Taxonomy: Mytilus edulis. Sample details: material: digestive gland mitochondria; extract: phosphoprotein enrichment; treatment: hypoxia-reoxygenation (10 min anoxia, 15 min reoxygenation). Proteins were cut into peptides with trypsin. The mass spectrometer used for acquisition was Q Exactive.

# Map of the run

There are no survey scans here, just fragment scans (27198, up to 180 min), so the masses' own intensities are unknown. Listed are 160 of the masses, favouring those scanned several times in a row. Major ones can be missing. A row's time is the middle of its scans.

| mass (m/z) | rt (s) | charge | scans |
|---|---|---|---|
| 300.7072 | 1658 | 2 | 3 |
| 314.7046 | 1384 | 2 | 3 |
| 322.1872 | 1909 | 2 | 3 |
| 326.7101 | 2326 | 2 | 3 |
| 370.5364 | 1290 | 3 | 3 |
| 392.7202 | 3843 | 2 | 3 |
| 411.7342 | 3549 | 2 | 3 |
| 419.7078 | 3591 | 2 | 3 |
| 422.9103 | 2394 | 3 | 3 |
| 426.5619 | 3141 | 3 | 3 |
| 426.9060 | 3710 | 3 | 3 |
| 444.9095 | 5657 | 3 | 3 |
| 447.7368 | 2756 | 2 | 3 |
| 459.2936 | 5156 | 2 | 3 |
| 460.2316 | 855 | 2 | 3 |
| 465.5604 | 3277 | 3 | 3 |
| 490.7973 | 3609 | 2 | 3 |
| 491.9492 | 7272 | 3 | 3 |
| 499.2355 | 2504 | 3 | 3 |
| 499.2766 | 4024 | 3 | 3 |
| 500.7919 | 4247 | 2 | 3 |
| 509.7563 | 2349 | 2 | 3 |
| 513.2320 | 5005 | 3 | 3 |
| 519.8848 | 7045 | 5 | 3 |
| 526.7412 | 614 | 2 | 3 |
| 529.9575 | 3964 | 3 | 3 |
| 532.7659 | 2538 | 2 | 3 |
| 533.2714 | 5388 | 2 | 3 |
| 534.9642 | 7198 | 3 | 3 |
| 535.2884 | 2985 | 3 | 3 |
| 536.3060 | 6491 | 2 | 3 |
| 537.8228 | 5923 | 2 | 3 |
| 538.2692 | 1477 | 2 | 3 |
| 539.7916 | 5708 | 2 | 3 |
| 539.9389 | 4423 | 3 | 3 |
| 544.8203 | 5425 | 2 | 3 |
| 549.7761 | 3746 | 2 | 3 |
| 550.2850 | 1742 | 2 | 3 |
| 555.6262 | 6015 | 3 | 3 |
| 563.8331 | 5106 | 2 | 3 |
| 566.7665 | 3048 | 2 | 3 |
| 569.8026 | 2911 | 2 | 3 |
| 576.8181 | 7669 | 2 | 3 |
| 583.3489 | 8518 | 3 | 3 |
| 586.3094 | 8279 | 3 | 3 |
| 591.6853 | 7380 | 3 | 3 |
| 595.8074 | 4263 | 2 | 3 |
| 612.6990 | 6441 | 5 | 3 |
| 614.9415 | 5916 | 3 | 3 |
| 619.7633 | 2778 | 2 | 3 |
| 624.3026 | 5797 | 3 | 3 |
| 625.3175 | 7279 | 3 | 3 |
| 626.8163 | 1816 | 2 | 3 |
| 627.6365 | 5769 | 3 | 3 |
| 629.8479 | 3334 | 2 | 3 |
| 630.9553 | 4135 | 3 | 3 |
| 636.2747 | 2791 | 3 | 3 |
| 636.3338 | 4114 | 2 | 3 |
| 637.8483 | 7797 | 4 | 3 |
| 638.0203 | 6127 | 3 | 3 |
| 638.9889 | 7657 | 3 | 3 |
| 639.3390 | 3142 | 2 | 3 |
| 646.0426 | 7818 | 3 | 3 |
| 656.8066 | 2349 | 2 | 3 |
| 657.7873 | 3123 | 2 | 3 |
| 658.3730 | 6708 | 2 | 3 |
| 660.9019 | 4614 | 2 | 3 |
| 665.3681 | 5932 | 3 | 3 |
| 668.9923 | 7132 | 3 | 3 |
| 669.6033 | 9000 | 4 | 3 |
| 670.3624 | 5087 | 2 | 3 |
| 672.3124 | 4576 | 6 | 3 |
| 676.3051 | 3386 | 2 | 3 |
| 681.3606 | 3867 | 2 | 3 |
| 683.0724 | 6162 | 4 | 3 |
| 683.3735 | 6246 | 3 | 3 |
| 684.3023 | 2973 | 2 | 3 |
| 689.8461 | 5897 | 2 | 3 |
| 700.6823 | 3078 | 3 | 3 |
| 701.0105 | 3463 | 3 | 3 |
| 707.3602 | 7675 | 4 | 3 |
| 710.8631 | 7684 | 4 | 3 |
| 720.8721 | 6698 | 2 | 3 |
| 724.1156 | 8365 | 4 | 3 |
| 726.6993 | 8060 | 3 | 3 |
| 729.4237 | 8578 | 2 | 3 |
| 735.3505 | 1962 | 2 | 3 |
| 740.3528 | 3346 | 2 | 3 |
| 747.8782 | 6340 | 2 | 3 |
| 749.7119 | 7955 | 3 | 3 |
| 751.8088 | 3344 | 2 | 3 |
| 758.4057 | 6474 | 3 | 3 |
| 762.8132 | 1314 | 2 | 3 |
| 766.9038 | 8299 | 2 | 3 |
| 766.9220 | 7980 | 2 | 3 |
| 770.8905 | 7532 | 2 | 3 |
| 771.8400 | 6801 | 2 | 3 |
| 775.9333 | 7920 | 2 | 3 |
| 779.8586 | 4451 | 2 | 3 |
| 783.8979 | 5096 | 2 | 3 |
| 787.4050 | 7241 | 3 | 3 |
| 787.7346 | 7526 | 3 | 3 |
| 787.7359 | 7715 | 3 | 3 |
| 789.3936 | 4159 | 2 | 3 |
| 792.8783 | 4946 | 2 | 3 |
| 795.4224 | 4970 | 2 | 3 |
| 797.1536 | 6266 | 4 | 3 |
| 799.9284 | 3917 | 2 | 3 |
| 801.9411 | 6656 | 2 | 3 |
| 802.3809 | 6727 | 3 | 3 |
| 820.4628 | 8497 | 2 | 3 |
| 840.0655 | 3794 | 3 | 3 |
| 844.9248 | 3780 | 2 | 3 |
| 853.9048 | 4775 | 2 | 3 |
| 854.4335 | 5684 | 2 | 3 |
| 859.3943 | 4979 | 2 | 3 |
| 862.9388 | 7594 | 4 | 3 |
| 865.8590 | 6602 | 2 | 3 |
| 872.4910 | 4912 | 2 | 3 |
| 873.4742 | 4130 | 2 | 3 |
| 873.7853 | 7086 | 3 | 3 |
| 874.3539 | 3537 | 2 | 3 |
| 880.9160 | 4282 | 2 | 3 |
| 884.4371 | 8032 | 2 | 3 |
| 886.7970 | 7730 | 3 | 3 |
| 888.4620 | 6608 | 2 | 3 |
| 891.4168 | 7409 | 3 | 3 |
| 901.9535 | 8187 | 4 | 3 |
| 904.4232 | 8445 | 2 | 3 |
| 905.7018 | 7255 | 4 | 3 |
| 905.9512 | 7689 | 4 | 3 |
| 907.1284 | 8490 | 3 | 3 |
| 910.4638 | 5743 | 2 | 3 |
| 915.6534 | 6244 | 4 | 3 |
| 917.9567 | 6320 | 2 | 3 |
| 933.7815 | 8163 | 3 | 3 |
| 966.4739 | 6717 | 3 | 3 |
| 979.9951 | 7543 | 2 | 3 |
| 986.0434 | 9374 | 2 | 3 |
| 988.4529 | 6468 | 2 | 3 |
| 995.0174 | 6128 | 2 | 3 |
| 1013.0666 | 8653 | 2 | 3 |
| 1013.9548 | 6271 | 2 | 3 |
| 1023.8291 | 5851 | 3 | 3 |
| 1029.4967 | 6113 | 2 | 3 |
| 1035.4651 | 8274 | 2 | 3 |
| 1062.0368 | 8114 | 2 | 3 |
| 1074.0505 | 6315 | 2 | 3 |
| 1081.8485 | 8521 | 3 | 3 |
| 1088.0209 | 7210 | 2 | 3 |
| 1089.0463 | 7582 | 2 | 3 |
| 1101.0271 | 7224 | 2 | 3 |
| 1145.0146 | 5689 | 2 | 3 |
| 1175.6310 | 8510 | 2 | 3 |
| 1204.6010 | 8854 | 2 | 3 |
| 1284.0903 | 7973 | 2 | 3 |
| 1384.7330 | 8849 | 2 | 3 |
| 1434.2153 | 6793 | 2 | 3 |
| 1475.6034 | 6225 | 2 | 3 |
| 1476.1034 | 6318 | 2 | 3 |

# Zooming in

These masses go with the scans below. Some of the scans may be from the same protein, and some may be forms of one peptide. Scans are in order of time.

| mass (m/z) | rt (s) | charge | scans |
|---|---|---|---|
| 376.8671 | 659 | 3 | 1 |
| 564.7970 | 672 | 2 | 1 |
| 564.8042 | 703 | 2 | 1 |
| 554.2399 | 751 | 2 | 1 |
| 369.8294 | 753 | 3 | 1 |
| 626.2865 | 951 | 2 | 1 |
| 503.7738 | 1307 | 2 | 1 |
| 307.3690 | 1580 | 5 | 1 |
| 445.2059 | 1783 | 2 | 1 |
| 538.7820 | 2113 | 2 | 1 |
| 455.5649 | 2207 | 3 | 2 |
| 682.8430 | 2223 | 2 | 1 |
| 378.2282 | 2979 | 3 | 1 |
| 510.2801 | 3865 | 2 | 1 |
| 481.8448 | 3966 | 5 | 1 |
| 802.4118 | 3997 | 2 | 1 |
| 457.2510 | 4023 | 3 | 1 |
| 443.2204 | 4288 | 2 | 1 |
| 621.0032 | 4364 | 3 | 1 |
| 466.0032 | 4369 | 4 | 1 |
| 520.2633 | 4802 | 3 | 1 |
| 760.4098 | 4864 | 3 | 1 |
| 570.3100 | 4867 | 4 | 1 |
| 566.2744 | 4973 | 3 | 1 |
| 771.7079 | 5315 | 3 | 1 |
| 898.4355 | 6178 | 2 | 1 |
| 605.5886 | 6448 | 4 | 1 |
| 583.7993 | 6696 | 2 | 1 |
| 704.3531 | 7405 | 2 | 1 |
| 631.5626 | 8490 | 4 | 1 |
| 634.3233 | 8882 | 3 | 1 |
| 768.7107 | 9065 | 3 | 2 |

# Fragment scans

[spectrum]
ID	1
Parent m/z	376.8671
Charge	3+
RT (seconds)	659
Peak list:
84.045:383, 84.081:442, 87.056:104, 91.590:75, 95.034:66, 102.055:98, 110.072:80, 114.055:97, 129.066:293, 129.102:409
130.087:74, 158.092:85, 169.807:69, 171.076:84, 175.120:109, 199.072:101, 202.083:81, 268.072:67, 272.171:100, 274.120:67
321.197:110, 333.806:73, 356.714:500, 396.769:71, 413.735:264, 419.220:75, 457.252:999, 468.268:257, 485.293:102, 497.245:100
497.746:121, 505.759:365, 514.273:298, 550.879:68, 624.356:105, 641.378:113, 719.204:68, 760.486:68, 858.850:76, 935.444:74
Candidate: TNSNAGVGRPR (99%)
Protein: Uncharacterized protein (MEDL_6926, A0A8S3Q833)
Fragment assignments: 87.056 immonium N; 129.066 internal-AG; 158.092 y1-17; 175.120 y1; 199.072 b2-17; 202.083 internal-NS; 272.171 y2; 321.197 y6^2; 356.714 y7^2; 413.735 y8^2; 457.252 y9^2; 468.268 y4-17; 485.293 y4; 505.759 y10-17^2; 514.273 y10^2; 624.356 y6-17; 641.378 y6

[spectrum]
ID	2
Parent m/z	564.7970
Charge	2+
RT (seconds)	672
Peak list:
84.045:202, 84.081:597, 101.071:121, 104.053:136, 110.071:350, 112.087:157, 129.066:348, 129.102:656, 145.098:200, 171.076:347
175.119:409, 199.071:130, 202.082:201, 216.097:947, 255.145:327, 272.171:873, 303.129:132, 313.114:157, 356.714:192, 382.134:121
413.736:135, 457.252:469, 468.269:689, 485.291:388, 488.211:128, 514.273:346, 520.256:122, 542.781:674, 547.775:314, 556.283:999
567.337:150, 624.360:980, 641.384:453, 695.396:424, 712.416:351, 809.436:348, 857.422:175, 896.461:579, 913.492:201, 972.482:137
Same neutral mass as scan 1, in a different charge state and at about the same time. Recurring here: scan 1's y1, y2, y4, y6, y7^2, y8^2, y9^2 and y10^2.
Candidate: TNSNAGVGRPR (99%)
Protein: Uncharacterized protein (MEDL_6926, A0A8S3Q833)
Fragment assignments: 101.071 internal-AG-28; 112.087 immonium R-17; 129.066 internal-AG; 175.119 y1; 199.071 b2-17; 202.082 internal-NS; 216.097 b2; 255.145 y2-17; 272.171 y2; 303.129 b3; 356.714 y7^2; 413.736 y8^2; 457.252 y9^2; 468.269 y4-17; 485.291 y4; 488.211 b5; 514.273 y10^2; 556.283 precursor-17^2; 567.337 y5-17; 624.360 y6-17; 641.384 y6; 695.396 y7-17; 712.416 y7; 809.436 y8-17; 857.422 b9; 896.461 y9-17; 913.492 y9

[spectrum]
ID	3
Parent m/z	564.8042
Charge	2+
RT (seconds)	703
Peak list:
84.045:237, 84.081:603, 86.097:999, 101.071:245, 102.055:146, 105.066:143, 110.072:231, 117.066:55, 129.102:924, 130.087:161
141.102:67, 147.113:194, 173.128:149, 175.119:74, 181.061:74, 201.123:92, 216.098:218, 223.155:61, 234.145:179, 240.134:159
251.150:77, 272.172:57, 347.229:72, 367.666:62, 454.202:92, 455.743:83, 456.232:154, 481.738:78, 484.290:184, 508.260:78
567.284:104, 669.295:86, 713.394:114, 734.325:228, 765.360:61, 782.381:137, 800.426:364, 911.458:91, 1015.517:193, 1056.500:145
Candidate: ISQSTQHISK (50%) / LSQSTQHISK (50%)
The I/L forms fit the peaks equally well.
Protein: TIM44 (MEDL_51466, A0A8S3U6B7)
Fragment assignments (best match): 84.045 immonium Q-17; 84.081 immonium K-17; 86.097 immonium L/I; 101.071 immonium Q; 110.072 immonium H; 129.102 y1-18; 130.087 y1-17; 147.113 y1; 173.128 a2; 201.123 b2; 216.098 internal-SQ; 223.155 internal-HI-28; 234.145 y2; 251.150 internal-HI; 347.229 y3; 454.202 internal-STQH; 455.743 y8-18^2; 456.232 y8-17^2; 484.290 y4; 508.260 y9^2; 713.394 y6; 765.360 b7-17; 782.381 b7; 800.426 y7; 911.458 y8-17; 1015.517 y9

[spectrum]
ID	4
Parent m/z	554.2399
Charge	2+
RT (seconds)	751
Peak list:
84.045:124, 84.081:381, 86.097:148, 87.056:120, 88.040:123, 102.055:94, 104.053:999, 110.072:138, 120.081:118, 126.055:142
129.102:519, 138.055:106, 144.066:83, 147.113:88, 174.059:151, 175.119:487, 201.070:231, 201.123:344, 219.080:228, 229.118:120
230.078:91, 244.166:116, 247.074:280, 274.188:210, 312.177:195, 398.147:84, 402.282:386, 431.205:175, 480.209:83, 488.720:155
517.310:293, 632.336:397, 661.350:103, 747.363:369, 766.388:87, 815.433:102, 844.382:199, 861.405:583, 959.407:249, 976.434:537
Candidate: MDNDDDKVR (99%)
Protein: Ig-like domain-containing protein (MEDL_46738, A0A8S3TW36)
Fragment assignments: 84.081 immonium K-17; 87.056 immonium N; 88.040 immonium D; 104.053 immonium M; 175.119 y1; 219.080 a2; 230.078 internal-DN; 247.074 b2; 274.188 y2; 402.282 y3; 431.205 y7^2; 480.209 y8-17^2; 488.720 y8^2; 517.310 y4; 632.336 y5; 747.363 y6; 844.382 y7-17; 861.405 y7; 959.407 y8-17; 976.434 y8

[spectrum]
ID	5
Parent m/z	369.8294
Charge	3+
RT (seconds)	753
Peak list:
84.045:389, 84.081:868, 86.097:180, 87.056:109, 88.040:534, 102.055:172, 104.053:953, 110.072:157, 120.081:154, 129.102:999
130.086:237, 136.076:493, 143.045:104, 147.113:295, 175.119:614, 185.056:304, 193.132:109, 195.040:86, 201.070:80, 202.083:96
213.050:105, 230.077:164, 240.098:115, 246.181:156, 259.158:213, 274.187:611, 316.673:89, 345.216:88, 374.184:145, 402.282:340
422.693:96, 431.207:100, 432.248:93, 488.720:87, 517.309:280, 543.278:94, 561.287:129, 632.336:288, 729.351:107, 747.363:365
The same neutral mass as scan 4, at another charge and at about the same time. Shared peaks include scan 4's y1, y2, y3, y4, y5, y6, y7^2 and y8^2.
Candidate: MDNDDDKVR (99%)
Protein: Ig-like domain-containing protein (MEDL_46738, A0A8S3TW36)
Fragment assignments: 84.081 immonium K-17; 87.056 immonium N; 88.040 immonium D; 104.053 immonium M; 175.119 y1; 193.132 y3-17^2; 202.083 internal-DN-28; 230.077 internal-DN; 259.158 y4^2; 274.187 y2; 316.673 y5^2; 374.184 y6^2; 402.282 y3; 422.693 y7-17^2; 431.207 y7^2; 488.720 y8^2; 517.309 y4; 632.336 y5; 729.351 y6-18; 747.363 y6

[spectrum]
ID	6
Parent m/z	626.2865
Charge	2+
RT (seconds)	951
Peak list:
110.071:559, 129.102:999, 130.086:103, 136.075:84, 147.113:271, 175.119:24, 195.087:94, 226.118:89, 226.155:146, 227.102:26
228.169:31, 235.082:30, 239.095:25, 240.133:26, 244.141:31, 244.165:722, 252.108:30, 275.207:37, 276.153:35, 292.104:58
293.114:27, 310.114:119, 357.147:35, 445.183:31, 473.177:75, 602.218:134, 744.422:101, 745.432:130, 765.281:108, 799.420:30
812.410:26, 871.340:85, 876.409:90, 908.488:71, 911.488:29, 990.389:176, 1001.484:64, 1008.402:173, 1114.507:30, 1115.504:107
Candidate: HGDYEYKDPK (99%)
Protein: FDX2 (MEDL_1070, A0A8S3PNU8)
Fragment assignments: 110.071 immonium H; 129.102 y1-18; 130.086 y1-17; 136.075 immonium Y; 147.113 y1; 195.087 b2; 226.155 y2-18; 244.165 y2; 292.104 b3-18; 293.114 internal-YE; 310.114 b3; 445.183 a4; 473.177 b4; 602.218 b5; 765.281 b6; 990.389 b8-18; 1008.402 b8; 1114.507 y9

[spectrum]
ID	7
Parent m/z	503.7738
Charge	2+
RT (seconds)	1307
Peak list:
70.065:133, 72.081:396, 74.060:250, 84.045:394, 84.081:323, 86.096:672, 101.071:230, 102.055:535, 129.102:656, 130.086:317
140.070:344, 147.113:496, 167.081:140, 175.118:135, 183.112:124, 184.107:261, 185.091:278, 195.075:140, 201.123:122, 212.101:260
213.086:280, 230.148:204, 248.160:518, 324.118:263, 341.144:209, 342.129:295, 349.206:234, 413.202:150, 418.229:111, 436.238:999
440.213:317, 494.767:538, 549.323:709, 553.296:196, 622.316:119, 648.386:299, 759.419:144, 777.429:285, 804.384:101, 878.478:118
Candidate: QTEVISTTK (99%)
Protein: MICOS complex subunit MIC60 (MEDL_49631, A0A8S3TUH2)
Fragment assignments: 72.081 immonium V; 74.060 immonium T; 84.045 immonium E-18; 84.081 immonium K-17; 86.096 immonium L/I; 101.071 a1; 102.055 immonium E; 129.102 y1-18; 130.086 y1-17; 147.113 y1; 183.112 internal-IS-18; 201.123 internal-IS; 212.101 b2-18; 213.086 b2-17; 230.148 y2-18; 248.160 y2; 341.144 b3-18; 342.129 b3-17; 349.206 y3; 418.229 y4-18; 436.238 y4; 440.213 b4-18; 494.767 precursor-18^2; 549.323 y5; 553.296 b5-18; 648.386 y6; 759.419 y7-18; 777.429 y7; 878.478 y8

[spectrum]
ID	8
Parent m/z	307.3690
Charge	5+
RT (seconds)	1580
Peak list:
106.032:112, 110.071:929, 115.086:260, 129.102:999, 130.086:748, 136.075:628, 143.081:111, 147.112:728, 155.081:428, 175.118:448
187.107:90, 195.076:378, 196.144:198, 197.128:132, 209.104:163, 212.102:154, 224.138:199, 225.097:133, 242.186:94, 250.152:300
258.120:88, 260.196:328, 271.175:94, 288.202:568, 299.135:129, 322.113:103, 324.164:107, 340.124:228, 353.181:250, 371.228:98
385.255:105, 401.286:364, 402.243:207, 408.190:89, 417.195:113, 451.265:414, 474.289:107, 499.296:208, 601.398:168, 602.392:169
Candidate: QAAAHSDHLKDVLK (90%)
Protein: MICOS complex subunit MIC60 (MEDL_49631, A0A8S3TUH2)
Fragment assignments: 110.071 immonium H; 129.102 y1-18; 130.086 y1-17; 147.112 y1; 242.186 y2-18; 260.196 y2; 322.113 internal-HSD-18; 324.164 b4-18; 340.124 internal-HSD; 474.289 y4; 602.392 y5

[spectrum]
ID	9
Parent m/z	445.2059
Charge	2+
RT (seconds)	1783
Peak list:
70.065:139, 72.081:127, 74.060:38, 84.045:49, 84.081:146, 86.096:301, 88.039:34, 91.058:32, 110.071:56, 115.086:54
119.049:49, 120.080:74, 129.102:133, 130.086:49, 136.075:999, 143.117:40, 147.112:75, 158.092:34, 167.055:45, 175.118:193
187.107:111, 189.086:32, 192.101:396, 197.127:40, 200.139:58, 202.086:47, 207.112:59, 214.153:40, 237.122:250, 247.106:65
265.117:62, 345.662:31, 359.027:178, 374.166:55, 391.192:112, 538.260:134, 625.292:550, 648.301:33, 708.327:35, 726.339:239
Candidate: YTSFSER (99%)
Protein: Uncharacterized protein (MEDL_69058, A0A8S3VLH6)
Fragment assignments: 74.060 immonium T; 84.045 immonium E-18; 120.080 immonium F; 136.075 immonium Y; 158.092 y1-17; 175.118 y1; 189.086 internal-TS; 237.122 a2; 247.106 b2-18; 265.117 b2; 374.166 y3-17; 391.192 y3; 538.260 y4; 625.292 y5; 708.327 y6-18; 726.339 y6

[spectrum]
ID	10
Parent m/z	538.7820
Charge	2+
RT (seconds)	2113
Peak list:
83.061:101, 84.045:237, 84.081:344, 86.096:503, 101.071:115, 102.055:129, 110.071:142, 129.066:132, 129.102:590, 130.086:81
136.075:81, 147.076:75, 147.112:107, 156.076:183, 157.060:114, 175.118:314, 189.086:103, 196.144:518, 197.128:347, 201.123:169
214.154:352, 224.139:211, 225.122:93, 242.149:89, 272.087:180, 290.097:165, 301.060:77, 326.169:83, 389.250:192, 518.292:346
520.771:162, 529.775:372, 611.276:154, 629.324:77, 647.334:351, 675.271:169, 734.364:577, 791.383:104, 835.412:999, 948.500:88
Candidate: QLTSEETIR (99%)
Protein: Lysosomal dipeptide transporter MFSD1 (MEDL_67187, A0A8S3VDZ9)
Fragment assignments: 84.045 immonium E-18; 86.096 immonium L/I; 101.071 a1; 102.055 immonium E; 175.118 y1; 189.086 internal-TS; 214.154 a2; 224.139 b2-18; 225.122 b2-17; 242.149 b2; 326.169 b3-17; 389.250 y3; 518.292 y4; 529.775 precursor-18^2; 629.324 y5-18; 647.334 y5; 734.364 y6; 835.412 y7; 948.500 y8

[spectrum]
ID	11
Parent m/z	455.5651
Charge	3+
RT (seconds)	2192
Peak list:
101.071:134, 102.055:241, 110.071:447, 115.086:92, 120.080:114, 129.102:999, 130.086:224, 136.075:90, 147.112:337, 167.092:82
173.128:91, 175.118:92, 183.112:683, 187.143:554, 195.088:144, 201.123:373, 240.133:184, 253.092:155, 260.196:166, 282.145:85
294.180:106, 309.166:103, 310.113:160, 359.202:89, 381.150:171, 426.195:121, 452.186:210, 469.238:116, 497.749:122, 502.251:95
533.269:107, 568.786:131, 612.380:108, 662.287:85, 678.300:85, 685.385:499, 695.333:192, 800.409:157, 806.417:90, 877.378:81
Candidate: EVAAGHDPAQELK (99%)
Protein: Ig-like domain-containing protein (MEDL_46738, A0A8S3TW36)
Fragment assignments: 101.071 immonium Q; 102.055 a1; 110.071 immonium H; 129.102 y1-18; 130.086 y1-17; 147.112 y1; 201.123 a2; 260.196 y2; 282.145 b3-18; 310.113 internal-GHD; 381.150 internal-AGHD; 426.195 internal-PAQE; 469.238 y8^2; 497.749 y9^2; 533.269 y10^2; 568.786 y11^2; 662.287 b7-18; 685.385 y6; 800.409 y7

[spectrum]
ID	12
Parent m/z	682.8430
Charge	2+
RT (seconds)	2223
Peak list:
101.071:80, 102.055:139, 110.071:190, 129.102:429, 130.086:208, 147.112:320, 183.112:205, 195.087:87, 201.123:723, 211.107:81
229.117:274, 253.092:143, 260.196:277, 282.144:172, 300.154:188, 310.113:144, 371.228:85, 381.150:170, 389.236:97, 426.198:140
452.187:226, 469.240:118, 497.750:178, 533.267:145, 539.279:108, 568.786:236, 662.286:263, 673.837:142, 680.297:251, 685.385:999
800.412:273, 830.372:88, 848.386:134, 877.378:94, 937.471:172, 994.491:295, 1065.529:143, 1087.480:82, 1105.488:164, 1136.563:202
Same neutral mass as scan 11, in a different charge state. The peaks in common include scan 11's y1, y2, y6, y7, y8^2, y9^2, y10^2 and y11^2.
Candidate: EVAAGHDPAQELK (99%)
Protein: Ig-like domain-containing protein (MEDL_46738, A0A8S3TW36)
Fragment assignments: 101.071 immonium Q; 102.055 a1; 110.071 immonium H; 129.102 y1-18; 130.086 y1-17; 147.112 y1; 195.087 internal-GH; 201.123 a2; 211.107 b2-18; 229.117 b2; 253.092 internal-HD; 260.196 y2; 282.144 b3-18; 300.154 b3; 310.113 internal-GHD; 371.228 y3-18; 381.150 internal-AGHD; 389.236 y3; 426.198 internal-PAQE; 469.240 y8^2; 497.750 y9^2; 533.267 y10^2; 539.279 internal-PAQEL; 568.786 y11^2; 662.286 b7-18; 673.837 precursor-18^2; 680.297 b7; 685.385 y6; 800.412 y7; 830.372 b9-18; 848.386 b9; 937.471 y8; 994.491 y9; 1065.529 y10; 1087.480 b11-18; 1105.488 b11; 1136.563 y11

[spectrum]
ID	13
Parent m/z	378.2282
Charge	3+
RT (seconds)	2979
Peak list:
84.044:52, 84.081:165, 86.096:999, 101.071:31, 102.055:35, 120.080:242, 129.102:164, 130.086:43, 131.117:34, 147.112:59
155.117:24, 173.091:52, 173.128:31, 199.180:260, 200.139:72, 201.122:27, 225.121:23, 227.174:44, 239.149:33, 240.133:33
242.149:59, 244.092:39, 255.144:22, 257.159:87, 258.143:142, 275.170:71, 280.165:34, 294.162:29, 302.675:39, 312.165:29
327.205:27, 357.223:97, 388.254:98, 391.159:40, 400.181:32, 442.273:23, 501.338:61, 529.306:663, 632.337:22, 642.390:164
Candidate: LKNEFLIQK (99%)
Protein: MICOS complex subunit MIC60 (MEDL_49631, A0A8S3TUH2)
Fragment assignments: 84.044 immonium E-18; 84.081 immonium K-17; 86.096 immonium L/I; 101.071 immonium Q; 102.055 immonium E; 120.080 immonium F; 129.102 y1-18; 130.086 y1-17; 147.112 y1; 199.180 internal-LI-28; 227.174 internal-LI; 242.149 internal-IQ; 244.092 internal-NE; 257.159 y2-18; 258.143 y2-17; 275.170 y2; 388.254 y3; 391.159 internal-NEF; 501.338 y4; 632.337 b5

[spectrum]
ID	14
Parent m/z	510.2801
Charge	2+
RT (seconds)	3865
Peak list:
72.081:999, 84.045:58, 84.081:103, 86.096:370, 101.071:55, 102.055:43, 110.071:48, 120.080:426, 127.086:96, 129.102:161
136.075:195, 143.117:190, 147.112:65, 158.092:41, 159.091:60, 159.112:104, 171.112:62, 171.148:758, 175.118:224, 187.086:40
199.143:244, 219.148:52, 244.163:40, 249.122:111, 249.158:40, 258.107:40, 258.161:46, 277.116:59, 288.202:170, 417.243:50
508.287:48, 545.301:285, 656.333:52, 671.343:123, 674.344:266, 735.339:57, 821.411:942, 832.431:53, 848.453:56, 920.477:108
Candidate: VVFEQELR (99%)
Protein: MICOS complex subunit MIC60 (MEDL_49631, A0A8S3TUH2)
Fragment assignments: 72.081 immonium V; 84.045 immonium E-18; 86.096 immonium L/I; 101.071 immonium Q; 102.055 immonium E; 120.080 immonium F; 158.092 y1-17; 171.148 a2; 175.118 y1; 199.143 b2; 249.122 internal-FE-28; 258.107 internal-EQ; 277.116 internal-FE; 288.202 y2; 417.243 y3; 545.301 y4; 656.333 y5-18; 674.344 y5; 821.411 y6; 920.477 y7

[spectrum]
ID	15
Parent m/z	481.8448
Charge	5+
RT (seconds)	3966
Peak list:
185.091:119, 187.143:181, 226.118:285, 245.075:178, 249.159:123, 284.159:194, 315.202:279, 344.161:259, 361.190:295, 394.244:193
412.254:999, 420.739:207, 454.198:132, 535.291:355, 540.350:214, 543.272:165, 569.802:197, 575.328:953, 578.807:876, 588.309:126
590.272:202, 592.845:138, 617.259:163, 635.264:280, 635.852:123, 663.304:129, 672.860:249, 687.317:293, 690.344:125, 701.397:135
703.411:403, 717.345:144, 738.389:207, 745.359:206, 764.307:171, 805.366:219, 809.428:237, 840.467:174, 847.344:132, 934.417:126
Candidate: AVKDEFDETTLSGATHYKPPAK (99%)
Protein: TIM44 (MEDL_51466, A0A8S3U6B7)
Fragment assignments: 245.075 internal-DE; 315.202 y3; 394.244 y4-18; 412.254 y4; 420.739 y7^2; 535.291 y10^2; 540.350 y5; 543.272 b5; 569.802 y11-18^2; 578.807 y11^2; 690.344 b6; 703.411 y6; 805.366 b7; 840.467 y7; 934.417 b8

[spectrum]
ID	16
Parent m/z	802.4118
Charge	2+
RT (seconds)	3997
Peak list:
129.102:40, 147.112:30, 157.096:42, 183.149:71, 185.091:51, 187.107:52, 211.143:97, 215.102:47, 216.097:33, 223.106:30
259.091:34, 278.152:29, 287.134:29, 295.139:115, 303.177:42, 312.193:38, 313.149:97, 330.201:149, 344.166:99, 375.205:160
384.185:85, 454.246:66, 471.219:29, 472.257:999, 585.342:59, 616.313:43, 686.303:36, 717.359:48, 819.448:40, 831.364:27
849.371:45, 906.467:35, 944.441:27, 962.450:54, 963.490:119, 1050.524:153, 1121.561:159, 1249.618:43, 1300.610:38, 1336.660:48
Candidate: VAPSQASGSAYLPPMK (99%)
Protein: Uncharacterized protein (MEDL_6926, A0A8S3Q833)
Fragment assignments: 129.102 y1-18; 147.112 y1; 157.096 internal-PS-28; 183.149 internal-LP-28; 185.091 internal-PS; 211.143 internal-LP; 216.097 internal-SQ; 278.152 y2; 287.134 internal-SQA; 295.139 internal-PSQ-18; 313.149 internal-PSQ; 375.205 y3; 384.185 internal-APSQ; 454.246 y4-18; 471.219 internal-PSQAS; 472.257 y4; 585.342 y5; 616.313 y12-18^2; 717.359 y14^2; 906.467 y8; 963.490 y9; 1050.524 y10; 1121.561 y11; 1249.618 y12; 1336.660 y13

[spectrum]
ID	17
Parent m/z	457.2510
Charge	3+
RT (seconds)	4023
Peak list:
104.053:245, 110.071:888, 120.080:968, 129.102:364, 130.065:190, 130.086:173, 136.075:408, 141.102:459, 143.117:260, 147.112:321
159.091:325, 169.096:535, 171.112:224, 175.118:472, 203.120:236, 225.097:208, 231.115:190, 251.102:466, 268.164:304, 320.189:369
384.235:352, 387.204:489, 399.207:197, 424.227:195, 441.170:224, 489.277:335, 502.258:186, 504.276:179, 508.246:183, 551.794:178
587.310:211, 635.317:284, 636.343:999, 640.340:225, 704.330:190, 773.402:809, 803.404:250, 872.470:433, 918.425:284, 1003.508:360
Candidate: VPAVMVHFNTVR (99%)
Protein: ATP1B (MEDL_42908, A0A8S3TET5)
Fragment assignments: 104.053 immonium M; 110.071 immonium H; 120.080 immonium F; 141.102 internal-PA-28; 143.117 internal-AV-28; 169.096 internal-PA; 171.112 internal-AV; 175.118 y1; 203.120 internal-VM-28; 231.115 internal-VM; 268.164 b3; 387.204 y6^2; 399.207 internal-PAVM; 424.227 y11^3; 489.277 y4; 502.258 y8^2; 551.794 y9^2; 587.310 y10^2; 636.343 y5; 773.402 y6; 872.470 y7; 1003.508 y8

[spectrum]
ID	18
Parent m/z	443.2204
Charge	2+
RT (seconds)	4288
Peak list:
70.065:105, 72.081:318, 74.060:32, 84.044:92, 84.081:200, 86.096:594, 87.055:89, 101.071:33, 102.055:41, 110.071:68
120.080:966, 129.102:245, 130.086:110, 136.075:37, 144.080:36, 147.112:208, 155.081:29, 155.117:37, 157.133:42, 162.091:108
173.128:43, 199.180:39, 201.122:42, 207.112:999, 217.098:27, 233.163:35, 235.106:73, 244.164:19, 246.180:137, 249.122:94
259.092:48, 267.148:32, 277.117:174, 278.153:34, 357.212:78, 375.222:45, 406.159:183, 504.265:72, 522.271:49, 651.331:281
Candidate: SFFEEVK (99%)
Protein: BOS complex subunit NCLN (MEDL_10155, A0A8S3QNS1)
Fragment assignments: 72.081 immonium V; 84.044 immonium E-18; 84.081 immonium K-17; 102.055 immonium E; 120.080 immonium F; 129.102 y1-18; 130.086 y1-17; 147.112 y1; 207.112 a2; 217.098 b2-18; 235.106 b2; 246.180 y2; 249.122 internal-FE-28; 259.092 internal-EE; 277.117 internal-FE; 357.212 y3-18; 375.222 y3; 406.159 internal-FEE; 504.265 y4; 651.331 y5

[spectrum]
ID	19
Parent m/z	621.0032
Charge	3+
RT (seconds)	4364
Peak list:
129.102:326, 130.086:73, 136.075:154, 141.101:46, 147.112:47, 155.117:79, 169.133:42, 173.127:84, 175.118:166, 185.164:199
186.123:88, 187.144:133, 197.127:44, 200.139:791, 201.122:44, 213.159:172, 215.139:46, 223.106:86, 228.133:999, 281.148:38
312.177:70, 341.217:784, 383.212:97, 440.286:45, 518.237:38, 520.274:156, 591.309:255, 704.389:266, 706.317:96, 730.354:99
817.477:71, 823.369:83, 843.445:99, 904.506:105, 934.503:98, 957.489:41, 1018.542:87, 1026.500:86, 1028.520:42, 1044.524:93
Candidate: KLTEEELNSLIAHAHR (99%)
Protein: MICOS complex subunit MIC60 (MEDL_49631, A0A8S3TUH2)
Fragment assignments: 175.118 y1; 312.177 y2; 383.212 y3; 520.274 y4; 591.309 y5; 704.389 y6; 730.354 b6; 817.477 y7; 843.445 b7; 904.506 y8; 957.489 b8; 1018.542 y9; 1026.500 b9-18; 1044.524 b9

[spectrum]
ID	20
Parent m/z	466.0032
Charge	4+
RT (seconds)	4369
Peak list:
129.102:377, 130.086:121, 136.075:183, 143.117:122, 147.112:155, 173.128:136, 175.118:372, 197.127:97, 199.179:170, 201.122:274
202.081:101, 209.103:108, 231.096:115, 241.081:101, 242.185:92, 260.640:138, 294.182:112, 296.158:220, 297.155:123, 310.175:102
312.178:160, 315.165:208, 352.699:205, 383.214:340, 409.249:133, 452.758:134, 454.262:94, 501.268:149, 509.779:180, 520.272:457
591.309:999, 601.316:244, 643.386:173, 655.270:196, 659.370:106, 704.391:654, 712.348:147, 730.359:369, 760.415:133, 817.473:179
The same neutral mass as scan 19, at another charge and at about the same time. Shared peaks include scan 19's b6, y1, y2, y3, y4, y5, y6 and y7.
Candidate: KLTEEELNSLIAHAHR (99%)
Protein: MICOS complex subunit MIC60 (MEDL_49631, A0A8S3TUH2)
Fragment assignments: 173.128 internal-SL-28; 175.118 y1; 201.122 internal-SL; 202.081 internal-NS; 209.103 internal-AH; 231.096 internal-TE; 242.185 b2; 260.640 y4^2; 296.158 y5^2; 297.155 internal-LNS-18; 312.178 y2; 315.165 internal-LNS; 352.699 y6^2; 383.214 y3; 452.758 y8^2; 454.262 b4-18; 501.268 y9-17^2; 509.779 y9^2; 520.272 y4; 591.309 y5; 601.316 b5; 704.391 y6; 712.348 b6-18; 730.359 b6; 817.473 y7

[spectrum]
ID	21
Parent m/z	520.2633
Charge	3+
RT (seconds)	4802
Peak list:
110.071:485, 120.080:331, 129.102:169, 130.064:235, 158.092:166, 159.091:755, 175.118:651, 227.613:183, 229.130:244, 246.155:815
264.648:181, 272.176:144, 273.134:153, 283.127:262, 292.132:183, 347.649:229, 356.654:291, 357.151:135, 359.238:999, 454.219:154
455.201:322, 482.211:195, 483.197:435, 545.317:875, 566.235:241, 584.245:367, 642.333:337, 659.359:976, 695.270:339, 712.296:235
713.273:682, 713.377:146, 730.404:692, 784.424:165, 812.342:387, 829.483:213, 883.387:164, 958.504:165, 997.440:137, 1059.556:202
Candidate: QSFHTEVANWIAR (99%)
Protein: MICOS complex subunit MIC60 (MEDL_49631, A0A8S3TUH2)
Fragment assignments: 110.071 immonium H; 120.080 immonium F; 158.092 y1-17; 159.091 immonium W; 175.118 y1; 229.130 y2-17; 246.155 y2; 264.648 y4-17^2; 292.132 b5-18^2; 356.654 b6-18^2; 359.238 y3; 482.211 b4-18; 483.197 b4-17; 545.317 y4; 584.245 b5-17; 642.333 y5-17; 659.359 y5; 712.296 b6-18; 883.387 b8-17; 958.504 y8; 997.440 b9-17; 1059.556 y9

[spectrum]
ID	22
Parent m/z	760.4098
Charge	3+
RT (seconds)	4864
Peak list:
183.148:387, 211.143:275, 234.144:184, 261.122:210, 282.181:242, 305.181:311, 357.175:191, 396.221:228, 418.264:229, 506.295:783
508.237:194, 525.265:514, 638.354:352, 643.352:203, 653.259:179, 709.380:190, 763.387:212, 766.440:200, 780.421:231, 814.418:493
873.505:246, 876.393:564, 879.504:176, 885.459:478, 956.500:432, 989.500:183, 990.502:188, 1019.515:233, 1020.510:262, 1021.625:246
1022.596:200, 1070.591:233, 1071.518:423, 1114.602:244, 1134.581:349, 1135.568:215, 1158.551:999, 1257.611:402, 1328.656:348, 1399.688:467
Candidate: IKPLANEIAAVSDAAGNHPYVK with an M+1 precursor (45%) / IKPLAN[+0.9840]EIAAVSDAAGNHPYVK (30%)
A deamidated peptide is hard to tell from a heavier isotope of the unmodified one.
Protein: MICOS complex subunit MIC60 (MEDL_49631, A0A8S3TUH2), if the peptide is right
Fragment assignments (best match): 183.148 internal-PL-28; 211.143 internal-PL; 261.122 internal-PY; 282.181 internal-PLA; 357.175 internal-NEI; 396.221 internal-PLAN; 506.295 y4; 525.265 internal-PLANE; 643.352 y5; 766.440 b7; 814.418 y7; 885.459 y8; 956.500 y9; 1071.518 y10; 1158.551 y11; 1257.611 y12; 1328.656 y13; 1399.688 y14

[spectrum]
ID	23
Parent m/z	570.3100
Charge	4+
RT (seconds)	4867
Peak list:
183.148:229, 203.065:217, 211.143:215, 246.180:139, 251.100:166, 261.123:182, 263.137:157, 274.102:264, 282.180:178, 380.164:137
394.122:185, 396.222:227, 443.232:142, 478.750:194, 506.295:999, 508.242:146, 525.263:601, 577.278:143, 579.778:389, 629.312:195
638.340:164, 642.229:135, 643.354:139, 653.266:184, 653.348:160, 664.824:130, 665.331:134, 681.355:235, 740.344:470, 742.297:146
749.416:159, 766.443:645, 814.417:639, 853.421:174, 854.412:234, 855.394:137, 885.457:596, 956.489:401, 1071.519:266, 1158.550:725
Candidate: IKPLANEIAAVSDAAGNHPYVK (99%)
Protein: MICOS complex subunit MIC60 (MEDL_49631, A0A8S3TUH2)
Fragment assignments: 183.148 internal-PL-28; 203.065 internal-SD; 211.143 internal-PL; 246.180 y2; 261.123 internal-PY; 263.137 internal-YV; 274.102 internal-SDA; 282.180 internal-PLA; 380.164 internal-AGNH; 396.222 internal-PLAN; 443.232 y8^2; 478.750 y9^2; 506.295 y4; 525.263 internal-PLANE; 579.778 y11^2; 629.312 y12^2; 643.354 y5; 653.348 b13-17^2; 664.824 y13^2; 665.331 y13^2 iso1; 749.416 b7-17; 766.443 b7; 814.417 y7; 885.457 y8; 956.489 y9; 1071.519 y10; 1158.550 y11
Further peaks fit a co-eluting peptide: DNGM[+15.9949]HAVIIYDDLSK (3+, m/z 569.61): 577.278 y5; 642.229 b6; 740.344 y6; 853.421 y7

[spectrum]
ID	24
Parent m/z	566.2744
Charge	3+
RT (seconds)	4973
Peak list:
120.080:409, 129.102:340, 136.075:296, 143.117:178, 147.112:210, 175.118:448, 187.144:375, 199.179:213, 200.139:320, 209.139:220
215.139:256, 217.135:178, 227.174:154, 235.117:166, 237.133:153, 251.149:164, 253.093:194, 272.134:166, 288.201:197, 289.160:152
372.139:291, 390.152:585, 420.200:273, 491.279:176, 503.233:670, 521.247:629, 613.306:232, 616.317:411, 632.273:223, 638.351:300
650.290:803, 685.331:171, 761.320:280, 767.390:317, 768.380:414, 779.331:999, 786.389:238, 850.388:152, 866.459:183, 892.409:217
Candidate: DHHLLSTLEETMNR with an M+1 precursor (99%)
Protein: BOS complex subunit NCLN (MEDL_10155, A0A8S3QNS1)
Fragment assignments: 175.118 y1; 187.144 internal-TL-28; 199.179 internal-LL-28; 215.139 internal-TL; 227.174 internal-LL; 251.149 internal-HL; 253.093 b2; 272.134 y2-17; 289.160 y2; 372.139 b3-18; 390.152 b3; 420.200 y3; 503.233 b4; 521.247 y4; 616.317 b5; 632.273 y5-18; 650.290 y5; 761.320 y6-18; 779.331 y6; 786.389 b7-18; 892.409 y7

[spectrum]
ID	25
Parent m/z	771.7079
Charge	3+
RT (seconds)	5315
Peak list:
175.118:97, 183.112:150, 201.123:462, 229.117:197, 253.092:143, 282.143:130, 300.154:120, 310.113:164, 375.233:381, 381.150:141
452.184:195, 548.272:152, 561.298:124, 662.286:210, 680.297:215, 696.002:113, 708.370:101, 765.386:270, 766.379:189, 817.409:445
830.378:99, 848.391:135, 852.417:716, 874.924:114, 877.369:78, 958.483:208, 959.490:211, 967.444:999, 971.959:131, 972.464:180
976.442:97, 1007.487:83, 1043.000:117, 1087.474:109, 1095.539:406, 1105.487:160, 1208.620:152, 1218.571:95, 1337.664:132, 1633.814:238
Against scan 11, the neutral mass is about 948.43 Da heavier. Moved by the same mass, divided by the ion's charge: scan 11's y1 to 1095.539 (y10 here), y2 to 1208.620 (y11 here), y6 to 1633.814 (y15 here), y9^2 to 971.959 (y18^2 here), y10^2 to 1007.487 (y19^2 here).
Candidate: EVAAGHDPAQELKDSGFADLSR (99%)
Protein: Ig-like domain-containing protein (MEDL_46738, A0A8S3TW36)
Fragment assignments: 175.118 y1; 201.123 a2; 229.117 b2; 253.092 internal-HD; 282.143 b3-18; 300.154 b3; 310.113 internal-GHD; 375.233 y3; 381.150 internal-AGHD; 548.272 y10^2; 561.298 y5; 662.286 b7-18; 680.297 b7; 708.370 y6; 765.386 y7; 817.409 y15^2; 830.378 b9-18; 848.391 b9; 852.417 y8; 874.924 y16^2; 967.444 y9; 971.959 y18^2; 972.464 y18^2 iso1; 976.442 b10; 1007.487 y19^2; 1043.000 y20^2; 1087.474 b11-18; 1095.539 y10; 1105.487 b11; 1208.620 y11; 1218.571 b12; 1337.664 y12; 1633.814 y15

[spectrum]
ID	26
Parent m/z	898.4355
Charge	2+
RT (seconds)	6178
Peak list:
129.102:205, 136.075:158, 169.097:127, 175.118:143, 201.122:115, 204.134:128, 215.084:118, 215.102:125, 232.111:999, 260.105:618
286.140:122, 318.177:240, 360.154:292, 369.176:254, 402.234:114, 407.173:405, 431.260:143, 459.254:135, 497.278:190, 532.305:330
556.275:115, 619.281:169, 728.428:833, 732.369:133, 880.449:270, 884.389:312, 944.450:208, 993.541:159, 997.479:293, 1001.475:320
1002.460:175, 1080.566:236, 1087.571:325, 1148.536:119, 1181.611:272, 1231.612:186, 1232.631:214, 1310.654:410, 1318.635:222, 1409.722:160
Candidate: C[+57.0215]VFASGSPFDPVTINGK (99%)
Protein: E1.1.1.40 (MEDL_27420, A0A8S3RWZ8)
Fragment assignments: 129.102 y1-18; 201.122 internal-VT; 204.134 y2; 232.111 a2; 260.105 b2; 318.177 y3; 360.154 internal-PFD; 407.173 b3; 431.260 y4; 532.305 y5; 556.275 internal-PFDPV; 728.428 y7; 1087.571 y10

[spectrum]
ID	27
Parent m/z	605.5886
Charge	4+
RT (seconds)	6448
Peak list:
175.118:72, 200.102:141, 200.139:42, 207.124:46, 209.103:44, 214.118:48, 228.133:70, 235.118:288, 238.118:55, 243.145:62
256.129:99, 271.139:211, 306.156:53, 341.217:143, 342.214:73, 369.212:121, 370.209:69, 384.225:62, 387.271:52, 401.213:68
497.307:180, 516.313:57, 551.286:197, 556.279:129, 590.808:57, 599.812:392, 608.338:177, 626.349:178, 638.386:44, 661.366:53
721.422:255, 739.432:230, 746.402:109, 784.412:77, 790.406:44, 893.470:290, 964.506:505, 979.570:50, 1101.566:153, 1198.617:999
Candidate: EIKPSAIIGAAAVPHAFTEEIVR (99%)
Protein: E1.1.1.40 (MEDL_27420, A0A8S3RWZ8)
Fragment assignments: 175.118 y1; 200.102 internal-GAA; 207.124 internal-PH-28; 209.103 internal-HA; 214.118 internal-AAA; 235.118 internal-PH; 238.118 internal-PSA-18; 256.129 internal-PSA; 271.139 internal-GAAA; 306.156 internal-PHA; 369.212 internal-PSAI; 384.225 internal-KPSA; 387.271 y3; 516.313 y4; 551.286 y9^2; 590.808 y10-18^2; 599.812 y10^2; 608.338 b6-18; 626.349 b6; 721.422 b7-18; 739.432 b7; 746.402 y6; 784.412 y15^2; 893.470 y7; 964.506 y8; 1101.566 y9; 1198.617 y10

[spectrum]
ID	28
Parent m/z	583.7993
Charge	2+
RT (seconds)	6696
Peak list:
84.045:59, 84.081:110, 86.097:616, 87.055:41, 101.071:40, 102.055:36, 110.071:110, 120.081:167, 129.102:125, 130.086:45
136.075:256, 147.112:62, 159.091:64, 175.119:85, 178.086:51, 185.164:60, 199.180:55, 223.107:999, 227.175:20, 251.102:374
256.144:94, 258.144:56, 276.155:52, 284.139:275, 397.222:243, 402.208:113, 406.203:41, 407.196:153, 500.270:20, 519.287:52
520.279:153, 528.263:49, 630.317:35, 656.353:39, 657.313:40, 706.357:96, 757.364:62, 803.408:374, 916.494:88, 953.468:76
Candidate: SYLPWLMEK (99%)
Protein: DAO (MEDL_40358, A0A8S3T6B5)
Fragment assignments: 84.045 immonium E-18; 84.081 immonium K-17; 86.097 immonium L/I; 102.055 immonium E; 129.102 y1-18; 130.086 y1-17; 136.075 immonium Y; 147.112 y1; 159.091 immonium W; 223.107 a2; 251.102 b2; 256.144 internal-PW-28; 258.144 y2-18; 276.155 y2; 284.139 internal-PW; 397.222 internal-LPW; 402.208 y6^2; 407.196 y3; 520.279 y4; 528.263 internal-PWLM; 706.357 y5; 803.408 y6; 916.494 y7

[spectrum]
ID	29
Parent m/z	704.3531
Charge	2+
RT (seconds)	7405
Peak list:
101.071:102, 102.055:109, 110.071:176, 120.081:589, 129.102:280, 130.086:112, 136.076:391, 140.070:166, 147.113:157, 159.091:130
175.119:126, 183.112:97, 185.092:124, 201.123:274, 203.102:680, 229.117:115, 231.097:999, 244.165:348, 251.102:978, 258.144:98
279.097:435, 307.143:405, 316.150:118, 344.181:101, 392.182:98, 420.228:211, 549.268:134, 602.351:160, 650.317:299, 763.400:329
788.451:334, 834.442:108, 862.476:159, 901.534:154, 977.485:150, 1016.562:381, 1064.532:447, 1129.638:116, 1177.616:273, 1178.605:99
Candidate: TELSDVLTEIC[+57.0215]K (99%)
Protein: TIM44 (MEDL_51466, A0A8S3U6B7)
Fragment assignments: 102.055 immonium E; 129.102 y1-18; 130.086 y1-17; 147.113 y1; 183.112 internal-LS-18; 201.123 internal-LS; 203.102 a2; 231.097 b2; 307.143 y2; 316.150 internal-LSD; 344.181 b3; 420.228 y3; 549.268 y4; 650.317 y5; 763.400 y6; 862.476 y7; 977.485 y8; 1064.532 y9; 1177.616 y10
Further peaks fit a co-eluting peptide: DYIDISVAVSTPK (2+, m/z 704.37): 244.165 y2; 279.097 b2; 392.182 b3; 602.351 y6; 788.451 y8; 901.534 y9; 1016.562 y10; 1129.638 y11

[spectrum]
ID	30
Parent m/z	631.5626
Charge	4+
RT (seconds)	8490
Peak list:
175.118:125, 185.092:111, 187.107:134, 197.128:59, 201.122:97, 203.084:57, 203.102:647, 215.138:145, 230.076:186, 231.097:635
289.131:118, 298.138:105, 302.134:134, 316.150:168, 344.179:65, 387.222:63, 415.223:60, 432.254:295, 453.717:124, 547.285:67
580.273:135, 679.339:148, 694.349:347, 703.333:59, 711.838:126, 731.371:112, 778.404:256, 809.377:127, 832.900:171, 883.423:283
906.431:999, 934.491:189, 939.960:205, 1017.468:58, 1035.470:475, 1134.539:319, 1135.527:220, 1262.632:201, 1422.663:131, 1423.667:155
Compared with scan 29, the neutral mass is about 1115.53 Da heavier. The peaks in common include that scan's b2 and b3. Moved by the same mass: scan 29's y1 to 1262.632 (y10 here), y2 to 1422.663 (y11 here).
Candidate: TELSDVLTEIC[+57.0215]KVEPDFDKER (99%)
Protein: TIM44 (MEDL_51466, A0A8S3U6B7)
Fragment assignments: 175.118 y1; 197.128 internal-LT-18; 201.122 internal-LS; 203.102 a2; 215.138 internal-LT; 231.097 b2; 289.131 internal-C[+57.0215]K; 298.138 internal-LSD-18; 302.134 internal-SDV; 316.150 internal-LSD; 344.179 b3; 432.254 y3; 453.717 y7^2; 547.285 y4; 694.349 y5; 711.838 y11^2; 809.377 y6; 832.900 y13^2; 883.423 y14^2; 906.431 y7; 939.960 y15^2; 1017.468 y8-18; 1035.470 y8; 1134.539 y9; 1262.632 y10; 1422.663 y11; 1423.667 y11 iso1

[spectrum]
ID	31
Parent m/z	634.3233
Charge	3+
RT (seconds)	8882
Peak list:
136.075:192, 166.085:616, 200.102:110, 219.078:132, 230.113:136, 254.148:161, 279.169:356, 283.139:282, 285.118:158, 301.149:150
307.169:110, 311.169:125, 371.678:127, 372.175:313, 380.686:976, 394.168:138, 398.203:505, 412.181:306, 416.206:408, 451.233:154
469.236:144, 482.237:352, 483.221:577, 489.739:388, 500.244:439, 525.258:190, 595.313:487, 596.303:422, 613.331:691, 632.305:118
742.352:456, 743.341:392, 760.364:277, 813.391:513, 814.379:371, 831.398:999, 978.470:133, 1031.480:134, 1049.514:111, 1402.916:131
Candidate: QATQALM[+15.9949]AFASASGLGTIF (99%)
Protein: MICOS complex subunit MIC60 (MEDL_49631, A0A8S3TUH2)
Fragment assignments: 166.085 y1; 200.102 b2; 219.078 internal-M[+15.9949]A; 230.113 internal-TQ; 279.169 y2; 283.139 b3-18; 301.149 b3; 412.181 b4-17; 482.237 b5-18; 483.221 b5-17; 500.244 b5; 595.313 b6-18; 596.303 b6-17; 613.331 b6; 742.352 b7-18; 743.341 b7-17; 760.364 b7; 813.391 b8-18; 814.379 b8-17; 831.398 b8; 978.470 b9; 1049.514 b10

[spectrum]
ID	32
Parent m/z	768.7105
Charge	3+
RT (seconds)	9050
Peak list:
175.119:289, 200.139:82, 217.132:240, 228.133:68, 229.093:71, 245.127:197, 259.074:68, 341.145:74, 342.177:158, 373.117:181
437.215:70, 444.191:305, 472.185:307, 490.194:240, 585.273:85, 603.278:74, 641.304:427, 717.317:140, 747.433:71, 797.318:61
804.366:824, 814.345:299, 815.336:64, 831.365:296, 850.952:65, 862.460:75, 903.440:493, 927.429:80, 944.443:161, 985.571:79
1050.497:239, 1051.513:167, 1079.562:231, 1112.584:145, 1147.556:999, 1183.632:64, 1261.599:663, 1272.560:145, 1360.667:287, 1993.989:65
Candidate: EM[+15.9949]NVINNIVNPFVYGFFDR (99%)
Protein: CCKAR (MEDL_63944, A0A8S3VFB1)
Fragment assignments: 175.119 y1; 200.139 internal-IN-28; 217.132 internal-PF-28; 228.133 internal-IN; 229.093 internal-NN; 245.127 internal-PF; 259.074 b2-18; 342.177 internal-INN; 373.117 b3-18; 437.215 y3; 472.185 b4-18; 490.194 b4; 585.273 b5-18; 603.278 b5; 641.304 y5; 717.317 b6; 804.366 y6; 814.345 b7-17; 831.365 b7; 903.440 y7; 927.429 b8-17; 944.443 b8; 1050.497 y8; 1147.556 y9; 1261.599 y10; 1360.667 y11

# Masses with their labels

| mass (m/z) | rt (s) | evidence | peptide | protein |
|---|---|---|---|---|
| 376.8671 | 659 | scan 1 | TNSNAGVGRPR | Uncharacterized protein (A0A8S3Q833) |
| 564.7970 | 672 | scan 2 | TNSNAGVGRPR | Uncharacterized protein (A0A8S3Q833) |
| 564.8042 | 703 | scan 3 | ISQSTQHISK (I or L uncertain) | TIM44 (A0A8S3U6B7) |
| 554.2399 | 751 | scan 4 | MDNDDDKVR | Ig-like domain-containing protein (A0A8S3TW36) |
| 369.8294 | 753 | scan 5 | MDNDDDKVR | Ig-like domain-containing protein (A0A8S3TW36) |
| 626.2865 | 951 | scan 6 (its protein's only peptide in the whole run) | HGDYEYKDPK | FDX2 (A0A8S3PNU8) (rests on one peptide) |
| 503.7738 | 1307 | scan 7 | QTEVISTTK | MICOS complex subunit MIC60 (A0A8S3TUH2) |
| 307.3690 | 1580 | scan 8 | QAAAHSDHLKDVLK | MICOS complex subunit MIC60 (A0A8S3TUH2) |
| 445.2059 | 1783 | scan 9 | YTSFSER | Uncharacterized protein (A0A8S3VLH6) |
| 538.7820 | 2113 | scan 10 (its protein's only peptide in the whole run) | QLTSEETIR | Lysosomal dipeptide transporter MFSD1 (A0A8S3VDZ9) (rests on one peptide) |
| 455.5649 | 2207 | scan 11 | EVAAGHDPAQELK | Ig-like domain-containing protein (A0A8S3TW36) |
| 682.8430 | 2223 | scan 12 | EVAAGHDPAQELK | Ig-like domain-containing protein (A0A8S3TW36) |
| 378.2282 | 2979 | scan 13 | LKNEFLIQK | MICOS complex subunit MIC60 (A0A8S3TUH2) |
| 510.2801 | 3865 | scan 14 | VVFEQELR | MICOS complex subunit MIC60 (A0A8S3TUH2) |
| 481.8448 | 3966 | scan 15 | AVKDEFDETTLSGATHYKPPAK | TIM44 (A0A8S3U6B7) |
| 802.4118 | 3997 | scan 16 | VAPSQASGSAYLPPMK | Uncharacterized protein (A0A8S3Q833) |
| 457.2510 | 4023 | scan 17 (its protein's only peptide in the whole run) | VPAVMVHFNTVR | ATP1B (A0A8S3TET5) (rests on one peptide) |
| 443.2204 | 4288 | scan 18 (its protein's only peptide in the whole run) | SFFEEVK | BOS complex subunit NCLN (A0A8S3QNS1) (rests on one peptide) |
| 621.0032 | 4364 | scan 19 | KLTEEELNSLIAHAHR | MICOS complex subunit MIC60 (A0A8S3TUH2) |
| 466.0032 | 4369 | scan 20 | KLTEEELNSLIAHAHR | MICOS complex subunit MIC60 (A0A8S3TUH2) |
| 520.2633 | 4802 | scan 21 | QSFHTEVANWIAR | MICOS complex subunit MIC60 (A0A8S3TUH2) |
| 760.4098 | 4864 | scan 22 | IKPLANEIAAVSDAAGNHPYVK with an M+1 precursor (only a guess) | MICOS complex subunit MIC60 (A0A8S3TUH2), if the peptide is right |
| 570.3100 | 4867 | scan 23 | IKPLANEIAAVSDAAGNHPYVK | MICOS complex subunit MIC60 (A0A8S3TUH2) |
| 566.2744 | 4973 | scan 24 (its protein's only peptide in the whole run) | DHHLLSTLEETMNR with an M+1 precursor | BOS complex subunit NCLN (A0A8S3QNS1) (rests on one peptide) |
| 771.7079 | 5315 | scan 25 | EVAAGHDPAQELKDSGFADLSR | Ig-like domain-containing protein (A0A8S3TW36) |
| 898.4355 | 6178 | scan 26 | C[+57.0215]VFASGSPFDPVTINGK | E1.1.1.40 (A0A8S3RWZ8) |
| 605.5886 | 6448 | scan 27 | EIKPSAIIGAAAVPHAFTEEIVR | E1.1.1.40 (A0A8S3RWZ8) |
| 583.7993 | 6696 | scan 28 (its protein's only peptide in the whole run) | SYLPWLMEK | DAO (A0A8S3T6B5) (rests on one peptide) |
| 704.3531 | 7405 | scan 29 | TELSDVLTEIC[+57.0215]K | TIM44 (A0A8S3U6B7) |
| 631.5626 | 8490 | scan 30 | TELSDVLTEIC[+57.0215]KVEPDFDKER | TIM44 (A0A8S3U6B7) |
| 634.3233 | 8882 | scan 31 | QATQALM[+15.9949]AFASASGLGTIF | MICOS complex subunit MIC60 (A0A8S3TUH2) |
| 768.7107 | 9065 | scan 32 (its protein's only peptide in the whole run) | EM[+15.9949]NVINNIVNPFVYGFFDR | CCKAR (A0A8S3VFB1) (rests on one peptide) |

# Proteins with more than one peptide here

- Scans 1, 2 and 16: 2 peptides of Uncharacterized protein (MEDL_6926, A0A8S3Q833). These scans cover residues 6-16 and 228-243 of its 354 residues.
- Scans 3, 15, 29 and 30: 4 peptides of TIM44 (MEDL_51466, A0A8S3U6B7). These scans cover residues 176-185, 225-246 and 333-353 of its 389 residues.
- Scans 4, 5, 11, 12 and 25: 3 peptides of Ig-like domain-containing protein (MEDL_46738, A0A8S3TW36). These scans cover residues 517-525 and 605-626 of its 685 residues.
- Scans 7, 8, 13, 14, 19, 20, 21, 23 and 31: 8 peptides of MICOS complex subunit MIC60 (MEDL_49631, A0A8S3TUH2). These scans cover residues 204-212, 350-365, 411-419, 428-435, 441-454, 477-489, 538-559 and 686-704 of its 704 residues. Scan 22 may belong here too.
- Scans 18 and 24: 2 peptides of BOS complex subunit NCLN (MEDL_10155, A0A8S3QNS1). These scans cover residues 298-304 and 420-433 of its 509 residues.
- Scans 26 and 27: 2 peptides of E1.1.1.40 (MEDL_27420, A0A8S3RWZ8). These scans cover residues 123-145 and 181-197 of its 319 residues.